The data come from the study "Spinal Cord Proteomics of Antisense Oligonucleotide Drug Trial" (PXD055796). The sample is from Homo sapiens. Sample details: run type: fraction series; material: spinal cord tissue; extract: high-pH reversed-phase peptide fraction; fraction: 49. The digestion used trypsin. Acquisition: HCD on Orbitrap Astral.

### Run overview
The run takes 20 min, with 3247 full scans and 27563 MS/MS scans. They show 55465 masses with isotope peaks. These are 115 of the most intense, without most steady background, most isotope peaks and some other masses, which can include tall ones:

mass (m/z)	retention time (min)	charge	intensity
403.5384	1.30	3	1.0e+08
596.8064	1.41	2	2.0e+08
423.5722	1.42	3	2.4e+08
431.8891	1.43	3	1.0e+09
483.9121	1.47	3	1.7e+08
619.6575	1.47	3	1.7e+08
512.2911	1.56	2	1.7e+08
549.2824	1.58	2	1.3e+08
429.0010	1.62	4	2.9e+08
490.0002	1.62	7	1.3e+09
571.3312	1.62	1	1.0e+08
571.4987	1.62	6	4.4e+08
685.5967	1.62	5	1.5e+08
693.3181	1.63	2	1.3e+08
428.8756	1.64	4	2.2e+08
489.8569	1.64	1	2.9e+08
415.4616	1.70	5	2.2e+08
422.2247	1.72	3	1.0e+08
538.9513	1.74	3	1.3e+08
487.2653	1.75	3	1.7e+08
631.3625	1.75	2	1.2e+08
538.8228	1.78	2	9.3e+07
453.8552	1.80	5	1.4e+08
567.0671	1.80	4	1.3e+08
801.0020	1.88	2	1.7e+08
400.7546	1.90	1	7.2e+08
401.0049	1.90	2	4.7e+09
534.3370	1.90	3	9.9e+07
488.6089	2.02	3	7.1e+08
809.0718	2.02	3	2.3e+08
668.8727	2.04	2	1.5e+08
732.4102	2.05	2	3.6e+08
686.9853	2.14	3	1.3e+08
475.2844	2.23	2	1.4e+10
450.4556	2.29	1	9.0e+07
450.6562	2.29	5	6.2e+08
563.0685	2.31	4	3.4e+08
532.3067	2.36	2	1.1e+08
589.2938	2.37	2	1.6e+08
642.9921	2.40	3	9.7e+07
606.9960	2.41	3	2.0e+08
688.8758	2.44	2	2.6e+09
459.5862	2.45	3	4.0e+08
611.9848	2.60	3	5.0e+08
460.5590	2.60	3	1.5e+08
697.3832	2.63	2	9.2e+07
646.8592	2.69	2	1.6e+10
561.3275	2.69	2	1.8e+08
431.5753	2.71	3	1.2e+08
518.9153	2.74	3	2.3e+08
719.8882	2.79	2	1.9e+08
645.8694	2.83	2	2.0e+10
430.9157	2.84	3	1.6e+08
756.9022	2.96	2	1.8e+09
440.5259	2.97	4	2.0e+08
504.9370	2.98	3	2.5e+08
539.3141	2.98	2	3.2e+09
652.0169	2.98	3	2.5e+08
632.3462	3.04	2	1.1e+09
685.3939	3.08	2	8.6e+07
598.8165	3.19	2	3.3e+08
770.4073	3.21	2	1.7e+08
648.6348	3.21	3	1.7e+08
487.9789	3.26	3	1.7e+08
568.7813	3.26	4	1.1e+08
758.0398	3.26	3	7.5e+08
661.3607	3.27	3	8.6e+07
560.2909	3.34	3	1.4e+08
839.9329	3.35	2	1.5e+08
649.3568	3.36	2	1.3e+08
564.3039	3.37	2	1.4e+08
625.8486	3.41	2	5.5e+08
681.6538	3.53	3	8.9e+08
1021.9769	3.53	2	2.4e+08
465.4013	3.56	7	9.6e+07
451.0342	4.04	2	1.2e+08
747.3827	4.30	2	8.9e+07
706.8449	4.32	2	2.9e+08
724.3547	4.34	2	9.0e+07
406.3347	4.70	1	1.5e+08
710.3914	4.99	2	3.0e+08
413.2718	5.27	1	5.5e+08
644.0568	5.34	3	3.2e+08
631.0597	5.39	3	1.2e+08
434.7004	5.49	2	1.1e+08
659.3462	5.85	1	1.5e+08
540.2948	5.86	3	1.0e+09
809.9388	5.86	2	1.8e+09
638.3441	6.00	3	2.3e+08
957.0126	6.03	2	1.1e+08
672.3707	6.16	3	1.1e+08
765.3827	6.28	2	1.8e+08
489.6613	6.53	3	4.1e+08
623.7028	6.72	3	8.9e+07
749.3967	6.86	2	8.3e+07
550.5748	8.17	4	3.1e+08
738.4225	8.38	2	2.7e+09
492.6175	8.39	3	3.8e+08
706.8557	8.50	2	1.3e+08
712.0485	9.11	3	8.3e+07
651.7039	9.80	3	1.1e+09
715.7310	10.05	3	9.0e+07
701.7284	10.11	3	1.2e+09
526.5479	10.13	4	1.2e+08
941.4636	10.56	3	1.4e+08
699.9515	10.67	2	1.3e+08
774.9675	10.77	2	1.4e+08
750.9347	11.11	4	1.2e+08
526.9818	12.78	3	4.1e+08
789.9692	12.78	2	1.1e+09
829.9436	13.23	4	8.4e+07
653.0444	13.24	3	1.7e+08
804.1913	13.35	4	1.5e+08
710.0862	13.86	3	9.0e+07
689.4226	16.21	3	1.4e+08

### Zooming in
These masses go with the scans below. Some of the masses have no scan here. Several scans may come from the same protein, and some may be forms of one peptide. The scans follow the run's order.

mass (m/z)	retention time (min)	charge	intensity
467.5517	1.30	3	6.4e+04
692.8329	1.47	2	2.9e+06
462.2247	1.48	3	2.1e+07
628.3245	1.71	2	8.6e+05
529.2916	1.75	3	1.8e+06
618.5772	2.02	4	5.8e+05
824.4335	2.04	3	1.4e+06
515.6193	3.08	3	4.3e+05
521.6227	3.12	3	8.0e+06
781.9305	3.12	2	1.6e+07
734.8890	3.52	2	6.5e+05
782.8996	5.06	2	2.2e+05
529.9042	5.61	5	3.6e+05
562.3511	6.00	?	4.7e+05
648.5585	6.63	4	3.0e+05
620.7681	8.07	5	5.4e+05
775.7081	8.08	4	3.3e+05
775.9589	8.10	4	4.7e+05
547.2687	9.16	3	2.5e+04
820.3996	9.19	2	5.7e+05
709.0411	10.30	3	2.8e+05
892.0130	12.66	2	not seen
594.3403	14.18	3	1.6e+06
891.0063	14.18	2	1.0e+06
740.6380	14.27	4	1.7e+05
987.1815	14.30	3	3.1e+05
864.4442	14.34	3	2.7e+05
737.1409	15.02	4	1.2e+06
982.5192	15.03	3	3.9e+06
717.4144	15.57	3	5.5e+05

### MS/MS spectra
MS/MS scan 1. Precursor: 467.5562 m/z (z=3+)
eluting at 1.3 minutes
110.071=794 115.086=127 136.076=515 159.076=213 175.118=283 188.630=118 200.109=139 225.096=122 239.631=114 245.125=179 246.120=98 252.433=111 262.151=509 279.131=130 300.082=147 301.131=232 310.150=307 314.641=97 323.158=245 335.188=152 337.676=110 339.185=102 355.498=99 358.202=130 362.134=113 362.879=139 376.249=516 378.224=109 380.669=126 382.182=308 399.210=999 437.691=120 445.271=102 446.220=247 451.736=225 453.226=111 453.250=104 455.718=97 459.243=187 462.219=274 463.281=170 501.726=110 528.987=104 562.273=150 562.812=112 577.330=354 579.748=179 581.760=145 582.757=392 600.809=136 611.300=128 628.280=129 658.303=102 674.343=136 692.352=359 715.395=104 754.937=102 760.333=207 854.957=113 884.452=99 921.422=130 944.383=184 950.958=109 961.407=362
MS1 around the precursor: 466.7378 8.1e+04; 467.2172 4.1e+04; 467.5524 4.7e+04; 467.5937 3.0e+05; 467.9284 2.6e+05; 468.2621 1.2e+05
Match: [+304.2071]-ASNDM[+15.9949]YHSR
Reliability: 99%
From: Cystatin-C (CST3, P01034)
Peak assignments:
ion	m/z
immonium H	110.07
immonium Y	136.08
y1	175.12
y3^2	200.11
internal HS	225.10
y2-17	245.13
y2	262.15
internal YH	301.13
b1	376.25
y3-17	382.18
y3	399.21
b2-18	445.27
p-64^3	446.22
b2	463.28
y4	562.27
b3	577.33
b4-18	674.34
b4	692.35
y6-64	760.33
y8-64	961.41

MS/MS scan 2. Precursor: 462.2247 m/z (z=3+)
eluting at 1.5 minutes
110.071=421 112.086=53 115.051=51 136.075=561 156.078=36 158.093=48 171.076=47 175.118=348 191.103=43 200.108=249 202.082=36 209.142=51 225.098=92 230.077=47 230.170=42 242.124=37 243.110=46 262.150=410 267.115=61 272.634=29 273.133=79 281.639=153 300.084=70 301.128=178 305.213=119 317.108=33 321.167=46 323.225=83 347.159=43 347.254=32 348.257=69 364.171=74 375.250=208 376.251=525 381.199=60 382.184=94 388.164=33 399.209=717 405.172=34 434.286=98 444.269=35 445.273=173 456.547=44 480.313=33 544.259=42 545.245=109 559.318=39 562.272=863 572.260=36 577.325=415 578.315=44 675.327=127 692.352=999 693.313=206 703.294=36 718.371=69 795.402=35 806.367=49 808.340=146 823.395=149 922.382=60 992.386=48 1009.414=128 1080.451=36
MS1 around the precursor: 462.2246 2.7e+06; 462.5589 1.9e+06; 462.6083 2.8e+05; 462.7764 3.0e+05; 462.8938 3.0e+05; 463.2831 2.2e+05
Against scan 1, this peptide measures about 15.99 Da lighter. The peaks in common include that scan's b1, b3, b4, y1, y2, y3, y3^2 and y4.
Match: [+304.2071]-ASNDMYHSR
Reliability: 99%
From: Cystatin-C (CST3, P01034)
Peak assignments:
ion	m/z
immonium H	110.07
immonium R-17	112.09
immonium Y	136.08
y1-17	158.09
y1	175.12
y3-18^2	191.10
y3^2	200.11
internal SN	202.08
internal HS	225.10
internal ND	230.08
y2	262.15
y4-18^2	272.63
internal YH-28	273.13
y4^2	281.64
internal YH	301.13
cleaved tag	305.21
internal SND	317.11
y5^2	347.16
a1	348.26
b1	376.25
y3-18	381.20
y3-17	382.18
y3	399.21
b2-18	445.27
p-17^3	456.55
y4-18	544.26
y4-17	545.25
b3-18	559.32
y4	562.27
b3	577.33
b4-17	675.33
b4	692.35
y5	693.31
a5	795.40
b5-17	806.37
y6	808.34
b5	823.40
y7	922.38
y8-17	992.39
y8	1009.41

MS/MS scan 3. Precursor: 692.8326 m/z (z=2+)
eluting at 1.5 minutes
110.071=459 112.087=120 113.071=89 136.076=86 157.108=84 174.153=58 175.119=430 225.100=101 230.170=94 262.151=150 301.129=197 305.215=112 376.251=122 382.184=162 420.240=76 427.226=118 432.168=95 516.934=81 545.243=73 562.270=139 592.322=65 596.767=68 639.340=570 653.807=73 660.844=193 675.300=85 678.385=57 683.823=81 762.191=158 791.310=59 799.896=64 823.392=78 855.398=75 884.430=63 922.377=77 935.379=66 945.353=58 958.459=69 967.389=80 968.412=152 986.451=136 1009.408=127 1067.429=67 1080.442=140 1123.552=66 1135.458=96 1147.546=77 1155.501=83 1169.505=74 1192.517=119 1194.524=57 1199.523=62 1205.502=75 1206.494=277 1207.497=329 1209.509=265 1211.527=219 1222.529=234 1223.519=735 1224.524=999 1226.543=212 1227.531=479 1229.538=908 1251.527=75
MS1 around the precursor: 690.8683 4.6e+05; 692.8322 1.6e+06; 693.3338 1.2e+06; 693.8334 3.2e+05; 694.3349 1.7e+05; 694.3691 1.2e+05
The same neutral mass as scan 2, at another charge and at about the same time. The peaks in common include scan 2's b1, b5, y1, y2, y4, y7 and y8.
Match: [+304.2071]-ASNDMYHSR
Reliability: 99%
From: Cystatin-C (CST3, P01034)
Peak assignments:
ion	m/z
immonium H	110.07
immonium R-17	112.09
immonium Y	136.08
y1-18	157.11
y1	175.12
y2	262.15
cleaved tag	305.22
b1	376.25
y3-17	382.18
internal MYH	432.17
y4-17	545.24
y4	562.27
b8-18^2	596.77
y5-18	675.30
p-18^2	683.82
y6-17	791.31
b5	823.39
y7	922.38
a6	958.46
b6	986.45
y8	1009.41
b8-18	1192.52

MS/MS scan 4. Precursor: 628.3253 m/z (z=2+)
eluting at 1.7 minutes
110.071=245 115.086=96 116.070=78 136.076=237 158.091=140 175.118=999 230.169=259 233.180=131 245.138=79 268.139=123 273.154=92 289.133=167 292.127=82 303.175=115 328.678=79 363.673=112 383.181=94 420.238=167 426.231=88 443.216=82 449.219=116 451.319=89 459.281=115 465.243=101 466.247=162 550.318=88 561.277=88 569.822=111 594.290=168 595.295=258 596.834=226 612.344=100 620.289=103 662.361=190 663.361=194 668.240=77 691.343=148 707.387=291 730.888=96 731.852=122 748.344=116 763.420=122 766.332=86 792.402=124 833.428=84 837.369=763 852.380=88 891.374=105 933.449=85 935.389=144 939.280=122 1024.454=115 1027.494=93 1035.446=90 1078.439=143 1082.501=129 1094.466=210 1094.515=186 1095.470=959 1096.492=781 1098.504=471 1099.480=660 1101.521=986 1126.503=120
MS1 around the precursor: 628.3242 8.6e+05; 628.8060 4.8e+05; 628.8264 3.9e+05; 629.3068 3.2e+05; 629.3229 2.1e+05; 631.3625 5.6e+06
Match: [+304.2071]-C[+57.0215]EPVYQR
Reliability: 99%
From: Transportin-1 (TNPO1, Q92973) (or a close relative)
Peak assignments:
ion	m/z
immonium Y	136.08
y1-17	158.09
y1	175.12
y2	303.18
y3-17	449.22
b1	465.24
y3	466.25
b2	594.29
y5	662.36
b3	691.34

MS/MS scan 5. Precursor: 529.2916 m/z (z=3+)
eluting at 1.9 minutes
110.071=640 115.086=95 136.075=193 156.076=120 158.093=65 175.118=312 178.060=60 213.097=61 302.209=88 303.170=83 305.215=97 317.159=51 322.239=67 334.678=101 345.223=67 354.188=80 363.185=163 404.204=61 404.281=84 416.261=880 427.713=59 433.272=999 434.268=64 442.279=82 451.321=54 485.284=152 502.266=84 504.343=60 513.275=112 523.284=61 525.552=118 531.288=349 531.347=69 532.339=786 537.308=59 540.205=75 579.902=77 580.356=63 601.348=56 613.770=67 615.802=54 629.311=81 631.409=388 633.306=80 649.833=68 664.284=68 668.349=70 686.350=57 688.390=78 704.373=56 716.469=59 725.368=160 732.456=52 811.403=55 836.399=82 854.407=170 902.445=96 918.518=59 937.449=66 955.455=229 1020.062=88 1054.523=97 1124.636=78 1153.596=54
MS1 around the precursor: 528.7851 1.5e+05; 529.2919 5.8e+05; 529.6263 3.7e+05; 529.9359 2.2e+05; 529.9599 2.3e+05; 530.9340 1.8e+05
Match: [+304.2071]-QVVTEGHDAGLR
Reliability: 99%
From: Periaxin (PRX, Q9BXM0)
Peak assignments:
ion	m/z
immonium H	110.07
y1-17	158.09
y1	175.12
cleaved tag	305.22
y6^2	334.68
y3	345.22
y7^2	363.19
y4	416.26
y8^2	427.71
b1	433.27
a2	504.34
y5-18	513.28
p-18^3	523.28
y5	531.29
b2	532.34
b3	631.41
b10^2	649.83
y6	668.35
y7	725.37
b4	732.46
y8-18	836.40
y8	854.41
b6	918.52
y9-18	937.45
y9	955.46
y10	1054.52
y11	1153.60

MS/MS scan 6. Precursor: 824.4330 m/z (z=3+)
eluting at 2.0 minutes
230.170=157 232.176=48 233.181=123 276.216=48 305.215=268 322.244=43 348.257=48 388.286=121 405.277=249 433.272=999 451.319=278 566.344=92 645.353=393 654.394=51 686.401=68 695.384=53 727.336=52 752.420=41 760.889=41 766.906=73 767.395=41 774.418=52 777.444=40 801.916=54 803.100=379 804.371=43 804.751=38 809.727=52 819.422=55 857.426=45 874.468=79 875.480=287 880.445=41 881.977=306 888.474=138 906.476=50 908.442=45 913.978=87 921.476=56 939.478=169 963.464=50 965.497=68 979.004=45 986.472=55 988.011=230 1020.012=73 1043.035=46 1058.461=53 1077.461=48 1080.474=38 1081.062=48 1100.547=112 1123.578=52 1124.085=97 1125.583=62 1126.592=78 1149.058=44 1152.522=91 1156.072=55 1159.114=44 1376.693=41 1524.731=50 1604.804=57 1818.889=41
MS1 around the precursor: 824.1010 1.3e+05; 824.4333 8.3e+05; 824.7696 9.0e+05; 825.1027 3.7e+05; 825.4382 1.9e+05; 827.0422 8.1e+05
Match: [+304.2071]-QPDPDENK[+304.2071]PM[+15.9949]EDK[+304.2071]
Reliability: 99%
From: Calpastatin (CAST, P20810)
Peak assignments:
ion	m/z
cleaved tag	305.22
a1	405.28
b1	433.27
y1	451.32
y2	566.34
b3	645.35
y6-64^2	654.39
y6^2	686.40
y3	695.38
b8^2	766.91
p-64^3	803.10
b5	857.43
y5-64	875.48
b10-17^2	880.45
y10-64^2	881.98
internal PDENK[+304.2071]	888.47
y10^2	913.98
y5-18	921.48
y5	939.48
b6	986.47
y12-64^2	988.01
y12^2	1020.01

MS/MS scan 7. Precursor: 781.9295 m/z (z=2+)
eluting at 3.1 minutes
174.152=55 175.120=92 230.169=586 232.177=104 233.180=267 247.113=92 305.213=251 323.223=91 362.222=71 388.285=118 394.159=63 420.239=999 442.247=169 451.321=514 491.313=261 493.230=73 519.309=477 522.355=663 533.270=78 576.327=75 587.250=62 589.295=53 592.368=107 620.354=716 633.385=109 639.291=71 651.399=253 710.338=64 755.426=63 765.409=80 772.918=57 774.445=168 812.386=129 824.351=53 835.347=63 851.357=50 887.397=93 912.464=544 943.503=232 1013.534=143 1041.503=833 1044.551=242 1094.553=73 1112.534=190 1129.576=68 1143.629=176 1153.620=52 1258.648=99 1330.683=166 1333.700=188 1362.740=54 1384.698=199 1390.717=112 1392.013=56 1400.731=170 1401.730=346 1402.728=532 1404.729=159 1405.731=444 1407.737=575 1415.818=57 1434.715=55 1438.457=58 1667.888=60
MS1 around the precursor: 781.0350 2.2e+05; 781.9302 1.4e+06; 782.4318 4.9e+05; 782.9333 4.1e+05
Match: [+304.2071]-DVTYEEAK[+304.2071]
Reliability: 99%
From: Ras-related protein Rab-14 (RAB14, P61106)
Peak assignments:
ion	m/z
cleaved tag	305.21
internal TYE	394.16
b1	420.24
y1	451.32
a2	491.31
internal VTYE	493.23
b2	519.31
y2	522.36
a3	592.37
b3	620.35
y3-18	633.39
y3	651.40
b4-18	765.41
p-18^2	772.92
b5	912.46
y5	943.50
b6	1041.50
y6	1044.55
b7	1112.53
y7	1143.63

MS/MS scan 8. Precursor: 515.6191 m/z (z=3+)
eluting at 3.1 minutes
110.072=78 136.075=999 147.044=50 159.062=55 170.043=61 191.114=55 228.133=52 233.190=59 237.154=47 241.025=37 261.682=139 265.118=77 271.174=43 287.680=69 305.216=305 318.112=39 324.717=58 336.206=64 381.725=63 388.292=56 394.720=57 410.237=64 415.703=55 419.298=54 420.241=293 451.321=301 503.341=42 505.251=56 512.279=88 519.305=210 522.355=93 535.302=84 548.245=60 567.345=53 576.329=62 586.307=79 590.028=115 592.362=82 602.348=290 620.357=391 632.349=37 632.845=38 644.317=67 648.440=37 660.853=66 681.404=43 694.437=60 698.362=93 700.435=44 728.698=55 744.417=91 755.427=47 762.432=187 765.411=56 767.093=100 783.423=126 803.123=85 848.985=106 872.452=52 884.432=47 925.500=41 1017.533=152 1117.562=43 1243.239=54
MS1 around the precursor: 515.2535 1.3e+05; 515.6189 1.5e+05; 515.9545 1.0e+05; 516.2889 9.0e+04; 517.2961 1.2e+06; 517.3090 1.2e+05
Match: [+304.2071]-DVTYEE[-18.0106]AK[+304.2071]
Reliability: 45%
Other possibilities: [+304.2071]-DVTYE[-18.0106]EAK[+304.2071] (prob. 45%)
From: Ras-related protein Rab-14 (RAB14, P61106)
Peak assignments (best match):
ion	m/z
immonium Y	136.08
y2^2	261.68
internal TY	265.12
cleaved tag	305.22
y4^2	381.73
b1	420.24
y1	451.32
b2	519.31
y2	522.36
a3	592.36
b3-18	602.35
b3	620.36
y4-18	744.42
a4	755.43
y4	762.43
b4-18	765.41
b4	783.42
y5	925.50

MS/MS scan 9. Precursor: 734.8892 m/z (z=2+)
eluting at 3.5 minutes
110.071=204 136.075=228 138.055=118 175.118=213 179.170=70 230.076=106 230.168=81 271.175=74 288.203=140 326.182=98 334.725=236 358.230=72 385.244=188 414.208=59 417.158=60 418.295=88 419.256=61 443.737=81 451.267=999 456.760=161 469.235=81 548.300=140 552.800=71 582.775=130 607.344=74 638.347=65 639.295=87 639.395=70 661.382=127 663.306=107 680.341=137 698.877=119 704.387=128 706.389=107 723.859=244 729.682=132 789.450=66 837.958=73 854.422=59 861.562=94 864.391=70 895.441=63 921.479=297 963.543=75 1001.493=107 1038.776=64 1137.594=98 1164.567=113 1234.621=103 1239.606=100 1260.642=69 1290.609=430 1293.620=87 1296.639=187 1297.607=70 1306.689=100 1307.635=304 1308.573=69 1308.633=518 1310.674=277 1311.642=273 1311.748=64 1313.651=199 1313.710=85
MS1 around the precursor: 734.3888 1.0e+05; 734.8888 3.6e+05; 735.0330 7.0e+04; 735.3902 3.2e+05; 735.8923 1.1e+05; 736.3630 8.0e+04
Match: [+304.2071]-NEIQNDYLR
Reliability: 99%
From: 1-phosphatidylinositol 4,5-bisphosphate phosphodiesterase beta-1 (PLCB1, Q9NQ66)
Peak assignments:
ion	m/z
immonium Y	136.08
y1	175.12
y2-17	271.18
y2	288.20
b1	419.26
y3	451.27
b2	548.30
b3	661.38
y5-17	663.31
y5	680.34
b4	789.45
y7	921.48
b6-17	1001.49
b7-17	1164.57

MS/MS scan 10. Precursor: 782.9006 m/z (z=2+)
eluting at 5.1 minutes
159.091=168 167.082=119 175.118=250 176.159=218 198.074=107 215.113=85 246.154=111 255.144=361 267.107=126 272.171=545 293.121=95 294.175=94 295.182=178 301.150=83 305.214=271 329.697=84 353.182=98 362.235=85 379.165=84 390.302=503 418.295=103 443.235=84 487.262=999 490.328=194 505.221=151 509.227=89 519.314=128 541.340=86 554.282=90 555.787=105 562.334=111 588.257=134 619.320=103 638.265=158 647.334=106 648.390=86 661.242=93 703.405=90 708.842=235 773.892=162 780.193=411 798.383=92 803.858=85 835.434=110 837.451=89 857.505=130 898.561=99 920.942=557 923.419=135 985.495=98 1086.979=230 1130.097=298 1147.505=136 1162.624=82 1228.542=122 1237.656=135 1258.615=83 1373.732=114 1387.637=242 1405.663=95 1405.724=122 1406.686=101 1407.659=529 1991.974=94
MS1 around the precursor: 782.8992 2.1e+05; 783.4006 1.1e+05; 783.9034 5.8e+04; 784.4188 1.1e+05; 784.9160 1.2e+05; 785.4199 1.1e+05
Match: [+304.2071]-ITEEWDTNPR
Reliability: 99%
From: FYVE, RhoGEF and PH domain-containing protein 3 (FGD3, Q5JSP0)
Peak assignments:
ion	m/z
immonium W	159.09
y1	175.12
y2-17	255.14
y2	272.17
cleaved tag	305.21
a1	390.30
b1	418.30
y4	487.26
b3	648.39
p-18^2	773.89
y9	1147.51

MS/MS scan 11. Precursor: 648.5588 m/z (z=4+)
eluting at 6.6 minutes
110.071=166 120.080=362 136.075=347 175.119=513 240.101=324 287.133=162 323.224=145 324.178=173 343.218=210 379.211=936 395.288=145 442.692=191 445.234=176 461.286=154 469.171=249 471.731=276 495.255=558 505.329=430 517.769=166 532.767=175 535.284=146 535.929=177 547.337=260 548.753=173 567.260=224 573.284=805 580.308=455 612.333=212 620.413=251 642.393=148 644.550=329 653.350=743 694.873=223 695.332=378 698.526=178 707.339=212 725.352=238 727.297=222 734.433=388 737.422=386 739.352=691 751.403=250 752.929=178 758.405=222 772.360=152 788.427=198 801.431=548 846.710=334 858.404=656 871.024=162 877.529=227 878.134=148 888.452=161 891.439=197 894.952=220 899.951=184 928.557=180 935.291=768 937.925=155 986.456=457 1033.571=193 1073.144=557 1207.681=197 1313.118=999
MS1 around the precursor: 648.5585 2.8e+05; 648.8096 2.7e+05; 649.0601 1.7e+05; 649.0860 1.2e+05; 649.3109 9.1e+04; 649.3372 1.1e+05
Match: [+304.2071]-TVHDMEQFGQQQYDIYER
Reliability: 99%
From: Plakophilin-4 (PKP4, Q99569)
Peak assignments:
ion	m/z
immonium H	110.07
immonium F	120.08
immonium Y	136.08
y1	175.12
y2-17	287.13
b4^2	379.21
b2	505.33
y8-18^2	548.75
b7^2	573.28
y4	580.31
b3	642.39
y5	695.33
b10^2	739.35
y6	858.40
b5	888.45
y7	986.46

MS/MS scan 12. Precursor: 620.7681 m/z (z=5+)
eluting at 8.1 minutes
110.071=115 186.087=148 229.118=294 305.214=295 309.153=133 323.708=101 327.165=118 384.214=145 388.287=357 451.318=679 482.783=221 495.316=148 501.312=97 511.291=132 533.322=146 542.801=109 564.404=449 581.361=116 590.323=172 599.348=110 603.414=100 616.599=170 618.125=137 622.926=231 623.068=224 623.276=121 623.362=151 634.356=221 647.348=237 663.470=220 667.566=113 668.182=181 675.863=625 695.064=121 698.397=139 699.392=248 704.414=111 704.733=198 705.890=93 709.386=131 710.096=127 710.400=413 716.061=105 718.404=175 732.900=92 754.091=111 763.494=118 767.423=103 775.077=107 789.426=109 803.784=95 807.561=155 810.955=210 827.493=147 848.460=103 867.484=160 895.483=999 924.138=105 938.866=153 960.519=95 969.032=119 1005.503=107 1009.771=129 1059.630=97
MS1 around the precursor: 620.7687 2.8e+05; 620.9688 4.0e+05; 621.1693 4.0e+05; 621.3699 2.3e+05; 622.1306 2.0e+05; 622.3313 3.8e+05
Match: [+304.2071]-VFIYHGSANGINTK[+304.2071]PTQVLK[+304.2071]
Reliability: 99%
From: Integrin alpha-6 (ITGA6, P23229)
Peak assignments:
ion	m/z
immonium H	110.07
cleaved tag	305.21
internal PTQ-18	309.15
internal PTQ	327.17
y1	451.32
b5^2	482.78
y6^2	495.32
b6^2	511.29
y2	564.40
b8^2	590.32
b9^2	647.35
y3	663.47
b10^2	675.86
b14^3	704.41
b12^2	789.43
b4	827.49
y15-18^2	1059.63

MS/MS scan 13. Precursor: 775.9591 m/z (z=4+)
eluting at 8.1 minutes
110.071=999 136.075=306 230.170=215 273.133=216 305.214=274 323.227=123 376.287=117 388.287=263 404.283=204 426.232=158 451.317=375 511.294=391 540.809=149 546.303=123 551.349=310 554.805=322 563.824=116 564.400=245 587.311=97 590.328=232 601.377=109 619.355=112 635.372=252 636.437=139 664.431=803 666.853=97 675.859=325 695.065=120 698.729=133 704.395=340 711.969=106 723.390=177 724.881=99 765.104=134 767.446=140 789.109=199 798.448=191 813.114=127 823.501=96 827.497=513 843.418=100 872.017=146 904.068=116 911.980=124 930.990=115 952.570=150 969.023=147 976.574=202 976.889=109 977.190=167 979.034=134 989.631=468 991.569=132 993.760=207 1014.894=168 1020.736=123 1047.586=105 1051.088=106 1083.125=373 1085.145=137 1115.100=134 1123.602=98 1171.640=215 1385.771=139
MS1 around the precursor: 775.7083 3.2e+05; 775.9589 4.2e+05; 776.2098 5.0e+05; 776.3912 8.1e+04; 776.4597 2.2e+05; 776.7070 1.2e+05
Match: [+304.2071]-VFIYHGSANGINTK[+304.2071]PTQVLK[+304.2071] picked at isotope +1
Reliability: 99%
From: Integrin alpha-6 (ITGA6, P23229)
Peak assignments:
ion	m/z
immonium H	110.07
immonium Y	136.08
cleaved tag	305.21
a1	376.29
b1	404.28
internal PTQV	426.23
y1	451.32
b6^2	511.29
b2	551.35
b7^2	554.81
y2	564.40
b8^2	590.33
a3	636.44
b3	664.43
b10-18^2	666.85
b10^2	675.86
b14^3	704.40
b11-18^2	723.39
b17^3	813.11
b4	827.50
y11^2	904.07
y12-17^2	952.57
y6	989.63
b14-17^2	1047.59

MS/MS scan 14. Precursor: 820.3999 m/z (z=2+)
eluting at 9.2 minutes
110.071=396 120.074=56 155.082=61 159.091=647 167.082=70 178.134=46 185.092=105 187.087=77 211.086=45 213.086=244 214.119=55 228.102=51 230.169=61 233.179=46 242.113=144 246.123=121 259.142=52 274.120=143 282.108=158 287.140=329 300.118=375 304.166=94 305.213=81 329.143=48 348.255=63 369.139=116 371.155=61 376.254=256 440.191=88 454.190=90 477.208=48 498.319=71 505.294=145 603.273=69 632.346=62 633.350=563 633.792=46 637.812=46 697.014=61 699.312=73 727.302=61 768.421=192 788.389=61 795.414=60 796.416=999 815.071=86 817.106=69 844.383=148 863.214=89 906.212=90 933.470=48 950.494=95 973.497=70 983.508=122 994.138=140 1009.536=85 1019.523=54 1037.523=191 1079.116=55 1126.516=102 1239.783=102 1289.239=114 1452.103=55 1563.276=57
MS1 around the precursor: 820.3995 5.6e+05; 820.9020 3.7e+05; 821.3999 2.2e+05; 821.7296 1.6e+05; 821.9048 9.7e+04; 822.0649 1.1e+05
Match: [+304.2071]-AEQYPGSPDSWV
Reliability: 99%
From: Plakophilin-4 (PKP4, Q99569)
Peak assignments:
ion	m/z
immonium W	159.09
internal PGS	242.11
internal SPD-18	282.11
internal SPD	300.12
y2	304.17
cleaved tag	305.21
a1	348.26
b1	376.25
internal PGSPD	454.19
b2	505.29
y5	603.27
b3	633.35
a4	768.42
b4	796.42
y8	844.38
b6-17	933.47
b6	950.49
b7-18	1019.52
b7	1037.52

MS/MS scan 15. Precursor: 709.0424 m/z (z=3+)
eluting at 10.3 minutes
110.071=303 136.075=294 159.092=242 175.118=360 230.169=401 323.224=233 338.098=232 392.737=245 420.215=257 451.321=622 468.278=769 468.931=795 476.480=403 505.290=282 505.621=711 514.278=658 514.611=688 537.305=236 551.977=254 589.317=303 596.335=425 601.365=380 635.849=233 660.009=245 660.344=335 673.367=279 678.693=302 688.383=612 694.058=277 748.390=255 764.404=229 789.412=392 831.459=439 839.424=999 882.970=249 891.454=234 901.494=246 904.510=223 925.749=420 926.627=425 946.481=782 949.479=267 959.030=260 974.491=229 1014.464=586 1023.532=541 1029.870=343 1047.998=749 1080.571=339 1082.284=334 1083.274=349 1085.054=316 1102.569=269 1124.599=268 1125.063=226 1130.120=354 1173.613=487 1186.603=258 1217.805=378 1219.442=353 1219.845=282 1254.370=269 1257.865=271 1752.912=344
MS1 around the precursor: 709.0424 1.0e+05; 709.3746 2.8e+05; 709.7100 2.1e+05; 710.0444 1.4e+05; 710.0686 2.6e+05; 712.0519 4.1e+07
Match: [+304.2071]-YQNELAGVDTELLAER
Reliability: 99%
From: Nonsense-mediated mRNA decay factor SMG5 (SMG5, Q9UPR3)
Peak assignments:
ion	m/z
immonium Y	136.08
y1	175.12
b1	468.28
y9-18^2	514.28
b2	596.34
y5	601.37
y7	831.46
b4	839.42
y8	946.48
b6	1023.53
b7	1080.57
y10	1102.57
y11	1173.61

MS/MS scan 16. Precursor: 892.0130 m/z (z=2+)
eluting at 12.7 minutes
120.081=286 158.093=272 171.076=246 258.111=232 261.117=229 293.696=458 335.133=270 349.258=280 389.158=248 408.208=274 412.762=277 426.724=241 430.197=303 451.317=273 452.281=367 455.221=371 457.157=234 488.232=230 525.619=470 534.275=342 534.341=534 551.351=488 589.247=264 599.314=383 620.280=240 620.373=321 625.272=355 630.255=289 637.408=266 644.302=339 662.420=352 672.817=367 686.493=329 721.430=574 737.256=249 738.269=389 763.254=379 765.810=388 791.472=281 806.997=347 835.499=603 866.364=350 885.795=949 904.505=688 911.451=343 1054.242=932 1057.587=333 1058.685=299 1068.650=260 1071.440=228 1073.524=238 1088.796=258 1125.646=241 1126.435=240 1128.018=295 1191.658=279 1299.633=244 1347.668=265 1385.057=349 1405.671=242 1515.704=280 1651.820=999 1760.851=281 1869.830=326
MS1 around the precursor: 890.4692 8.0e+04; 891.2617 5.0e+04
Match: [+304.2071]-FVNPWPTWK[+304.2071]
Reliability: 90%
From: N-acyl-phosphatidylethanolamine-hydrolyzing phospholipase D (NAPEPLD, Q6IQ20)
Peak assignments:
ion	m/z
immonium F	120.08
y1	451.32
b1	452.28
b2	551.35
y2-17	620.37
y2	637.41
y3-17	721.43
y4	835.50

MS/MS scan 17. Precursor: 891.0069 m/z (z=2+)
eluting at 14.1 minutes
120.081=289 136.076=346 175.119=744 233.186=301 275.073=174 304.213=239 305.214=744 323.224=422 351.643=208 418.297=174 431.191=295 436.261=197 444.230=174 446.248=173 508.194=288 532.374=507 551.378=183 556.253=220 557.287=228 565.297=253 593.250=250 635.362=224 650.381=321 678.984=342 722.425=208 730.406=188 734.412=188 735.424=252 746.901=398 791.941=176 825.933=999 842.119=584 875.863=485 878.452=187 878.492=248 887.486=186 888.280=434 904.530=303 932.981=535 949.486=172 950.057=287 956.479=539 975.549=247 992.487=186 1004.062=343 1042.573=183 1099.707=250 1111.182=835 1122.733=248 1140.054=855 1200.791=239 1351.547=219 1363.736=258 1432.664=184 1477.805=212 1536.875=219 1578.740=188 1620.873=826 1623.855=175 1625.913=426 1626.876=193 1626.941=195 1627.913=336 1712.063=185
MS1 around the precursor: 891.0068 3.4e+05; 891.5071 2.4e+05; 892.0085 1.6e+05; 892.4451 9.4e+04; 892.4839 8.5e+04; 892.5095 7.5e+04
Match: [+304.2071]-LGC[+57.0215]VVAFLNTNIR
Reliability: 90%
From: Long-chain fatty acid transport protein 6 (SLC27A6, Q9Y2P4)
Peak assignments:
ion	m/z
immonium F	120.08
y1	175.12
cleaved tag	305.21
b1	418.30
b3	635.36
b4	734.41
b6	904.53
y12	1363.74

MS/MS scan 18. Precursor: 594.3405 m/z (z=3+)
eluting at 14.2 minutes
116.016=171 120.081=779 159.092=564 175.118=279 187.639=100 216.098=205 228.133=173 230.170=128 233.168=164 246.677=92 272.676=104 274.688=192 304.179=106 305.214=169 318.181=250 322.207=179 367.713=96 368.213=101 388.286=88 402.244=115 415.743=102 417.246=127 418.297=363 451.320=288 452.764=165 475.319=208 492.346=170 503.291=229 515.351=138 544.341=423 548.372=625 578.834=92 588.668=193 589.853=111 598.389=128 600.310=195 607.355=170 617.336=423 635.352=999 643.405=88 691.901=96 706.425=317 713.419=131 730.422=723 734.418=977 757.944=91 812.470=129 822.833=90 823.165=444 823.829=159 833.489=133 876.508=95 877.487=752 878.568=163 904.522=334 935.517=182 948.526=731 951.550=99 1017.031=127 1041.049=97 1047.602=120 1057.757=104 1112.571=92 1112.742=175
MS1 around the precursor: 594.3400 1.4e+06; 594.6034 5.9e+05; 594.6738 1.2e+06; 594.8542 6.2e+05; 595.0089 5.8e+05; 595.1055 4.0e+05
Same neutral mass as scan 17, in a different charge state and at about the same time. Shared peaks include scan 17's b1, b3, b4, b6 and y1.
Match: [+304.2071]-LGC[+57.0215]VVAFLNTNIR
Reliability: 99%
From: Long-chain fatty acid transport protein 6 (SLC27A6, Q9Y2P4)
Peak assignments:
ion	m/z
immonium F	120.08
y1	175.12
internal NT	216.10
internal LN	228.13
cleaved tag	305.21
internal VAF	318.18
y3	402.24
internal VVAF	417.25
b1	418.30
b2	475.32
y4	503.29
p-17^3	588.67
y5-17	600.31
a3	607.36
y5	617.34
b3	635.35
a4	706.43
y6	730.42
b4	734.42
b5	833.49
y7	877.49
b6	904.52
y8	948.53
y9	1047.60

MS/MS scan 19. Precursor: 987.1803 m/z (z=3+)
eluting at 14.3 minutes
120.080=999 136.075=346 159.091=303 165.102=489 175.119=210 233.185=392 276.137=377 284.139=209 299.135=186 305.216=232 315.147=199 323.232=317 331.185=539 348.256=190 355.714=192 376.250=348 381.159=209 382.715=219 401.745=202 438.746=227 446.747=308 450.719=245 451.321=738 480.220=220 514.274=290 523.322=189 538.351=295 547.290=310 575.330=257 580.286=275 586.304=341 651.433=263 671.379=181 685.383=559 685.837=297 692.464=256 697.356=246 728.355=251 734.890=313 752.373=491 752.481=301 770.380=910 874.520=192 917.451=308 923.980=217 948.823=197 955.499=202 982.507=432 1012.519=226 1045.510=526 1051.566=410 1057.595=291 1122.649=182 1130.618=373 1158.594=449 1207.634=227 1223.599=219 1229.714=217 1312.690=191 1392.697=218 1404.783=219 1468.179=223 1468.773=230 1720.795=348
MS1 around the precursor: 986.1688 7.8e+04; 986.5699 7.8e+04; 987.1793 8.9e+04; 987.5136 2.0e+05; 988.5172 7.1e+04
Match: [+304.2071]-AFC[+57.0215]SFQIYAVPWQGTM[+15.9949]TLSK[+304.2071]
Reliability: 99%
From: Cystatin-C (CST3, P01034)
Peak assignments:
ion	m/z
immonium F	120.08
immonium Y	136.08
immonium W	159.09
cleaved tag	305.22
a1	348.26
b1	376.25
y1	451.32
b2	523.32
y2	538.35
y3	651.43
y10^2	734.89
b4-18	752.37
y4	752.48
b4	770.38
b5	917.45
b6	1045.51
y7	1057.60
b7	1158.59
b9	1392.70
y10-64	1404.78
y10	1468.77

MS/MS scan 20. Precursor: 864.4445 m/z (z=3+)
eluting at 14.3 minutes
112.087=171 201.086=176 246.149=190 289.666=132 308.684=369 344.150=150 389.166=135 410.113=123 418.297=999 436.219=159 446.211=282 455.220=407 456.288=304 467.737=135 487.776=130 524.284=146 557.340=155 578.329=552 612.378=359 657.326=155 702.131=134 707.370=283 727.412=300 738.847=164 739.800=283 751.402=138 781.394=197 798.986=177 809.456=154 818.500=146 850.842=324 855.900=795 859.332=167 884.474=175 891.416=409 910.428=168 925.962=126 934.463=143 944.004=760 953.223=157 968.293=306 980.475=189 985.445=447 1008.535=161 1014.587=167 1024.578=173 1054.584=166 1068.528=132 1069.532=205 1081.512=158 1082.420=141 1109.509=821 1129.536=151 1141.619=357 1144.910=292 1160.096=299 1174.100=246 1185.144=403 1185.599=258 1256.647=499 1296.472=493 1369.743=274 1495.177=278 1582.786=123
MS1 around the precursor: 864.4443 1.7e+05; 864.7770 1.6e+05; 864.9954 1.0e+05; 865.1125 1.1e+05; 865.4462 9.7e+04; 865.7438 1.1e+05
Match: [+304.2071]-IC[+57.0215]EDSAEILDSDVLDRPLNI
Reliability: 99%
From: Transportin-1 (TNPO1, Q92973)
Peak assignments:
ion	m/z
immonium R-17	112.09
y2	246.15
b1	418.30
y4	456.29
b2	578.33
y5	612.38
b3	707.37
y6	727.41
b5-18	891.42
y17-17^2	934.46
b6	980.48
y9	1054.58
b16^2	1068.53
a7	1081.51
b7	1109.51
y10	1141.62
y11	1256.65
y12	1369.74

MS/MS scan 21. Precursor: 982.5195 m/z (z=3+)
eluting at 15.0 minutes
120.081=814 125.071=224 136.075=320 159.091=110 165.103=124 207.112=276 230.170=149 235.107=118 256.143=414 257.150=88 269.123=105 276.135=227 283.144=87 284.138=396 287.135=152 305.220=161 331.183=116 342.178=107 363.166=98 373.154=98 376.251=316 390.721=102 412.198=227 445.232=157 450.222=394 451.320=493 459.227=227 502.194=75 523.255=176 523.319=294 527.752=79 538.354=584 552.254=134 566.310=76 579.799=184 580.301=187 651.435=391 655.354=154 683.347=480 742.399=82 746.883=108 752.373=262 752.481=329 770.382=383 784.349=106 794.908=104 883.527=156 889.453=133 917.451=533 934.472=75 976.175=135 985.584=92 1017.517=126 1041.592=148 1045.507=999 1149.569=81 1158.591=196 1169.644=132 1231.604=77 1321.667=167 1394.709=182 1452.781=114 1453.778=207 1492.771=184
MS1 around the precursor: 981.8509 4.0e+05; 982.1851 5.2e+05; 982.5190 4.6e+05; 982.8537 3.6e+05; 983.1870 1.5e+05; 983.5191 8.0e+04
Match: [+304.2071]-AFC[+57.0215]SFQIYAVPWQGTMTLSK[+304.2071] picked at isotope +2
Reliability: 99%
From: Cystatin-C (CST3, P01034)
Peak assignments:
ion	m/z
immonium F	120.08
immonium Y	136.08
immonium W	159.09
internal SF-28	207.11
internal SF	235.11
internal PW-28	256.14
internal QGT-18	269.12
internal FQ	276.14
internal PW	284.14
internal QGT	287.14
internal SFQ	363.17
b1	376.25
internal PWQ	412.20
y1	451.32
b2	523.32
y2	538.35
y3	651.44
a3	655.35
b3	683.35
b4-18	752.37
y4	752.48
b4	770.38
y5	883.53
a5	889.45
b5	917.45
p-17^3	976.18
a6	1017.52
y7	1041.59
b6	1045.51
b7	1158.59
y8	1169.64
b8	1321.67
y10	1452.78
y10 iso1	1453.78

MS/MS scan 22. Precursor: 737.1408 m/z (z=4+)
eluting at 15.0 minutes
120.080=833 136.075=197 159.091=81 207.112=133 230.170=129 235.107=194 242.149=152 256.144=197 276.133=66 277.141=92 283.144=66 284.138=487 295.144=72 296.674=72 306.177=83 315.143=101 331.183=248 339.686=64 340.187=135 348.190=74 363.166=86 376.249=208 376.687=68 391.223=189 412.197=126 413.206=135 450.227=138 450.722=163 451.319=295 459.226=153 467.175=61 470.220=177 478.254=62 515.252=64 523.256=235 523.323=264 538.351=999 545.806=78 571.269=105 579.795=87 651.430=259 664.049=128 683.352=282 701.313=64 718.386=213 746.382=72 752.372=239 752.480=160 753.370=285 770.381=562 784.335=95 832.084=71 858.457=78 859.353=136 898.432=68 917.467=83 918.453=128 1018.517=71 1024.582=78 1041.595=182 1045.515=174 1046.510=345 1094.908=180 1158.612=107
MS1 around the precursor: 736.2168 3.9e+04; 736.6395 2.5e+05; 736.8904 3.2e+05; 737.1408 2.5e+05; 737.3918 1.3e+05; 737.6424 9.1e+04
Match: [+304.2071]-AFC[+57.0215]SFQIYAVPWQGTMTLSK[+304.2071] picked at isotope +2
Reliability: 99%
From: Cystatin-C (CST3, P01034)
Peak assignments:
ion	m/z
immonium F	120.08
immonium Y	136.08
immonium W	159.09
internal SF-28	207.11
internal SF	235.11
internal QI	242.15
internal PW-28	256.14
internal FQ	276.13
internal PW	284.14
internal WQ	315.14
internal IYA	348.19
internal SFQ	363.17
b1	376.25
internal PWQ	412.20
y1	451.32
b2	523.32
y2	538.35
y3	651.43
b3	683.35
y10-17^2	718.39
b4-18	752.37
y4	752.48
b4-18 iso1	753.37
b4	770.38
b5	917.47
y7-17	1024.58
y7	1041.60
b6	1045.52
b6 iso1	1046.51
b7	1158.61

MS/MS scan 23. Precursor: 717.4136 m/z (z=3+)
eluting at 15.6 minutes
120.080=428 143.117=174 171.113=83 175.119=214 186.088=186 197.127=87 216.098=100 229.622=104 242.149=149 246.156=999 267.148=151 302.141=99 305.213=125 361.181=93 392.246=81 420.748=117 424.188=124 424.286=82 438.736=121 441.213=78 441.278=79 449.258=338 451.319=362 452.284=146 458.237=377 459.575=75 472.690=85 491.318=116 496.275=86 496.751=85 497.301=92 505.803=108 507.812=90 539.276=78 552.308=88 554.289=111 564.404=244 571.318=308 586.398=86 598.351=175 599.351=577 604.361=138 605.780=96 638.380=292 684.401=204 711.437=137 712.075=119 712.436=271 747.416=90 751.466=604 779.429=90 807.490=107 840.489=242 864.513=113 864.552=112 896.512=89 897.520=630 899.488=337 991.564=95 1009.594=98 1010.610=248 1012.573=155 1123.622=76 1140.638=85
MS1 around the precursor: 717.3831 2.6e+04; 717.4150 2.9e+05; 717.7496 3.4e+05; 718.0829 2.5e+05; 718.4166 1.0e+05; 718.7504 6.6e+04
Match: [+304.2071]-FFLQGIQLNTILPDAR
Reliability: 99%
From: Lysosome-associated membrane glycoprotein 1 (LAMP1, P11279)
Peak assignments:
ion	m/z
immonium F	120.08
internal GI-28	143.12
internal GI	171.11
y1	175.12
internal QG	186.09
internal NT	216.10
y4^2	229.62
internal LQ	242.15
y2	246.16
cleaved tag	305.21
y3	361.18
a1	424.29
y4-17	441.21
b1	452.28
y4	458.24
y5-17	554.29
y5	571.32
b2	599.35
y6	684.40
b3	712.44
b4	840.49
b5	897.52
y8	899.49
b6	1010.61
y9	1012.57
y10-17	1123.62
y10	1140.64

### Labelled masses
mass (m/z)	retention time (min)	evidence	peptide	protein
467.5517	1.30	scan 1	[+304.2071]-ASNDM[+15.9949]YHSR	CST3
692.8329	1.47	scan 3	[+304.2071]-ASNDMYHSR	CST3
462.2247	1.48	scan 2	[+304.2071]-ASNDMYHSR	CST3
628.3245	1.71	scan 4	[+304.2071]-C[+57.0215]EPVYQR	TNPO1 (or a close relative)
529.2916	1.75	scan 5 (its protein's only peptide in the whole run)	[+304.2071]-QVVTEGHDAGLR	PRX (rests on one peptide)
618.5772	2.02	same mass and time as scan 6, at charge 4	[+304.2071]-QPDPDENK[+304.2071]PM[+15.9949]EDK[+304.2071]	CAST
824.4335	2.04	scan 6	[+304.2071]-QPDPDENK[+304.2071]PM[+15.9949]EDK[+304.2071]	CAST
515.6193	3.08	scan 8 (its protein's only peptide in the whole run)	[+304.2071]-DVTYEE[-18.0106]AK[+304.2071] (site uncertain)	RAB14 (rests on one peptide)
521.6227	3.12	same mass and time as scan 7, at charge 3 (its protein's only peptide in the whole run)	[+304.2071]-DVTYEEAK[+304.2071]	RAB14 (rests on one peptide)
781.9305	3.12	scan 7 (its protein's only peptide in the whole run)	[+304.2071]-DVTYEEAK[+304.2071]	RAB14 (rests on one peptide)
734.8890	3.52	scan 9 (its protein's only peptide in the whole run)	[+304.2071]-NEIQNDYLR	PLCB1 (rests on one peptide)
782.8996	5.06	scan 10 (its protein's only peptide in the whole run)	[+304.2071]-ITEEWDTNPR	FGD3 (rests on one peptide)
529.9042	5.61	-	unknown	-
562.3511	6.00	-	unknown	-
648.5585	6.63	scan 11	[+304.2071]-TVHDMEQFGQQQYDIYER	PKP4
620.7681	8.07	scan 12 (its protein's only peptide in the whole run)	[+304.2071]-VFIYHGSANGINTK[+304.2071]PTQVLK[+304.2071]	ITGA6 (rests on one peptide)
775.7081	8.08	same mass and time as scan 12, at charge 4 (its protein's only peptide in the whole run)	[+304.2071]-VFIYHGSANGINTK[+304.2071]PTQVLK[+304.2071]	ITGA6 (rests on one peptide)
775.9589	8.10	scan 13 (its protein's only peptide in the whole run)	[+304.2071]-VFIYHGSANGINTK[+304.2071]PTQVLK[+304.2071] picked at isotope +1	ITGA6 (rests on one peptide)
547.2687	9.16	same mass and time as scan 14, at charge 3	[+304.2071]-AEQYPGSPDSWV	PKP4
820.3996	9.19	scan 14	[+304.2071]-AEQYPGSPDSWV	PKP4
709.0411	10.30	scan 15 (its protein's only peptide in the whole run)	[+304.2071]-YQNELAGVDTELLAER	SMG5 (rests on one peptide)
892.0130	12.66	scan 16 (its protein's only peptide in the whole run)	[+304.2071]-FVNPWPTWK[+304.2071]	NAPEPLD (rests on one peptide)
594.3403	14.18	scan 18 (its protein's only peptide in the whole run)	[+304.2071]-LGC[+57.0215]VVAFLNTNIR	SLC27A6 (rests on one peptide)
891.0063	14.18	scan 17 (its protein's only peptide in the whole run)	[+304.2071]-LGC[+57.0215]VVAFLNTNIR	SLC27A6 (rests on one peptide)
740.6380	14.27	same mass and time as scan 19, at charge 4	[+304.2071]-AFC[+57.0215]SFQIYAVPWQGTM[+15.9949]TLSK[+304.2071]	CST3
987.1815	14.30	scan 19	[+304.2071]-AFC[+57.0215]SFQIYAVPWQGTM[+15.9949]TLSK[+304.2071]	CST3
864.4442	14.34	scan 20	[+304.2071]-IC[+57.0215]EDSAEILDSDVLDRPLNI	TNPO1
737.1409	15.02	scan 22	[+304.2071]-AFC[+57.0215]SFQIYAVPWQGTMTLSK[+304.2071] picked at isotope +2	CST3
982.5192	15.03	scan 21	[+304.2071]-AFC[+57.0215]SFQIYAVPWQGTMTLSK[+304.2071] picked at isotope +2	CST3
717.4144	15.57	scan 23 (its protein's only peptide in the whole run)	[+304.2071]-FFLQGIQLNTILPDAR	LAMP1 (rests on one peptide)

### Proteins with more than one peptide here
- Scans 1, 2, 3, 19, 21 and 22: 2 peptides of Cystatin-C (CST3, P01034). These scans cover residues 63-71 and 121-140 of its 146 residues.
- Scans 4 and 20: 2 peptides of Transportin-1 (TNPO1, Q92973). These scans cover residues 163-182 and 613-619 of its 898 residues. 1 of the peptides could also come from a close relative.
- Scans 11 and 14: 2 peptides of Plakophilin-4 (PKP4, Q99569). These scans cover residues 357-374 and 1181-1192 of its 1192 residues.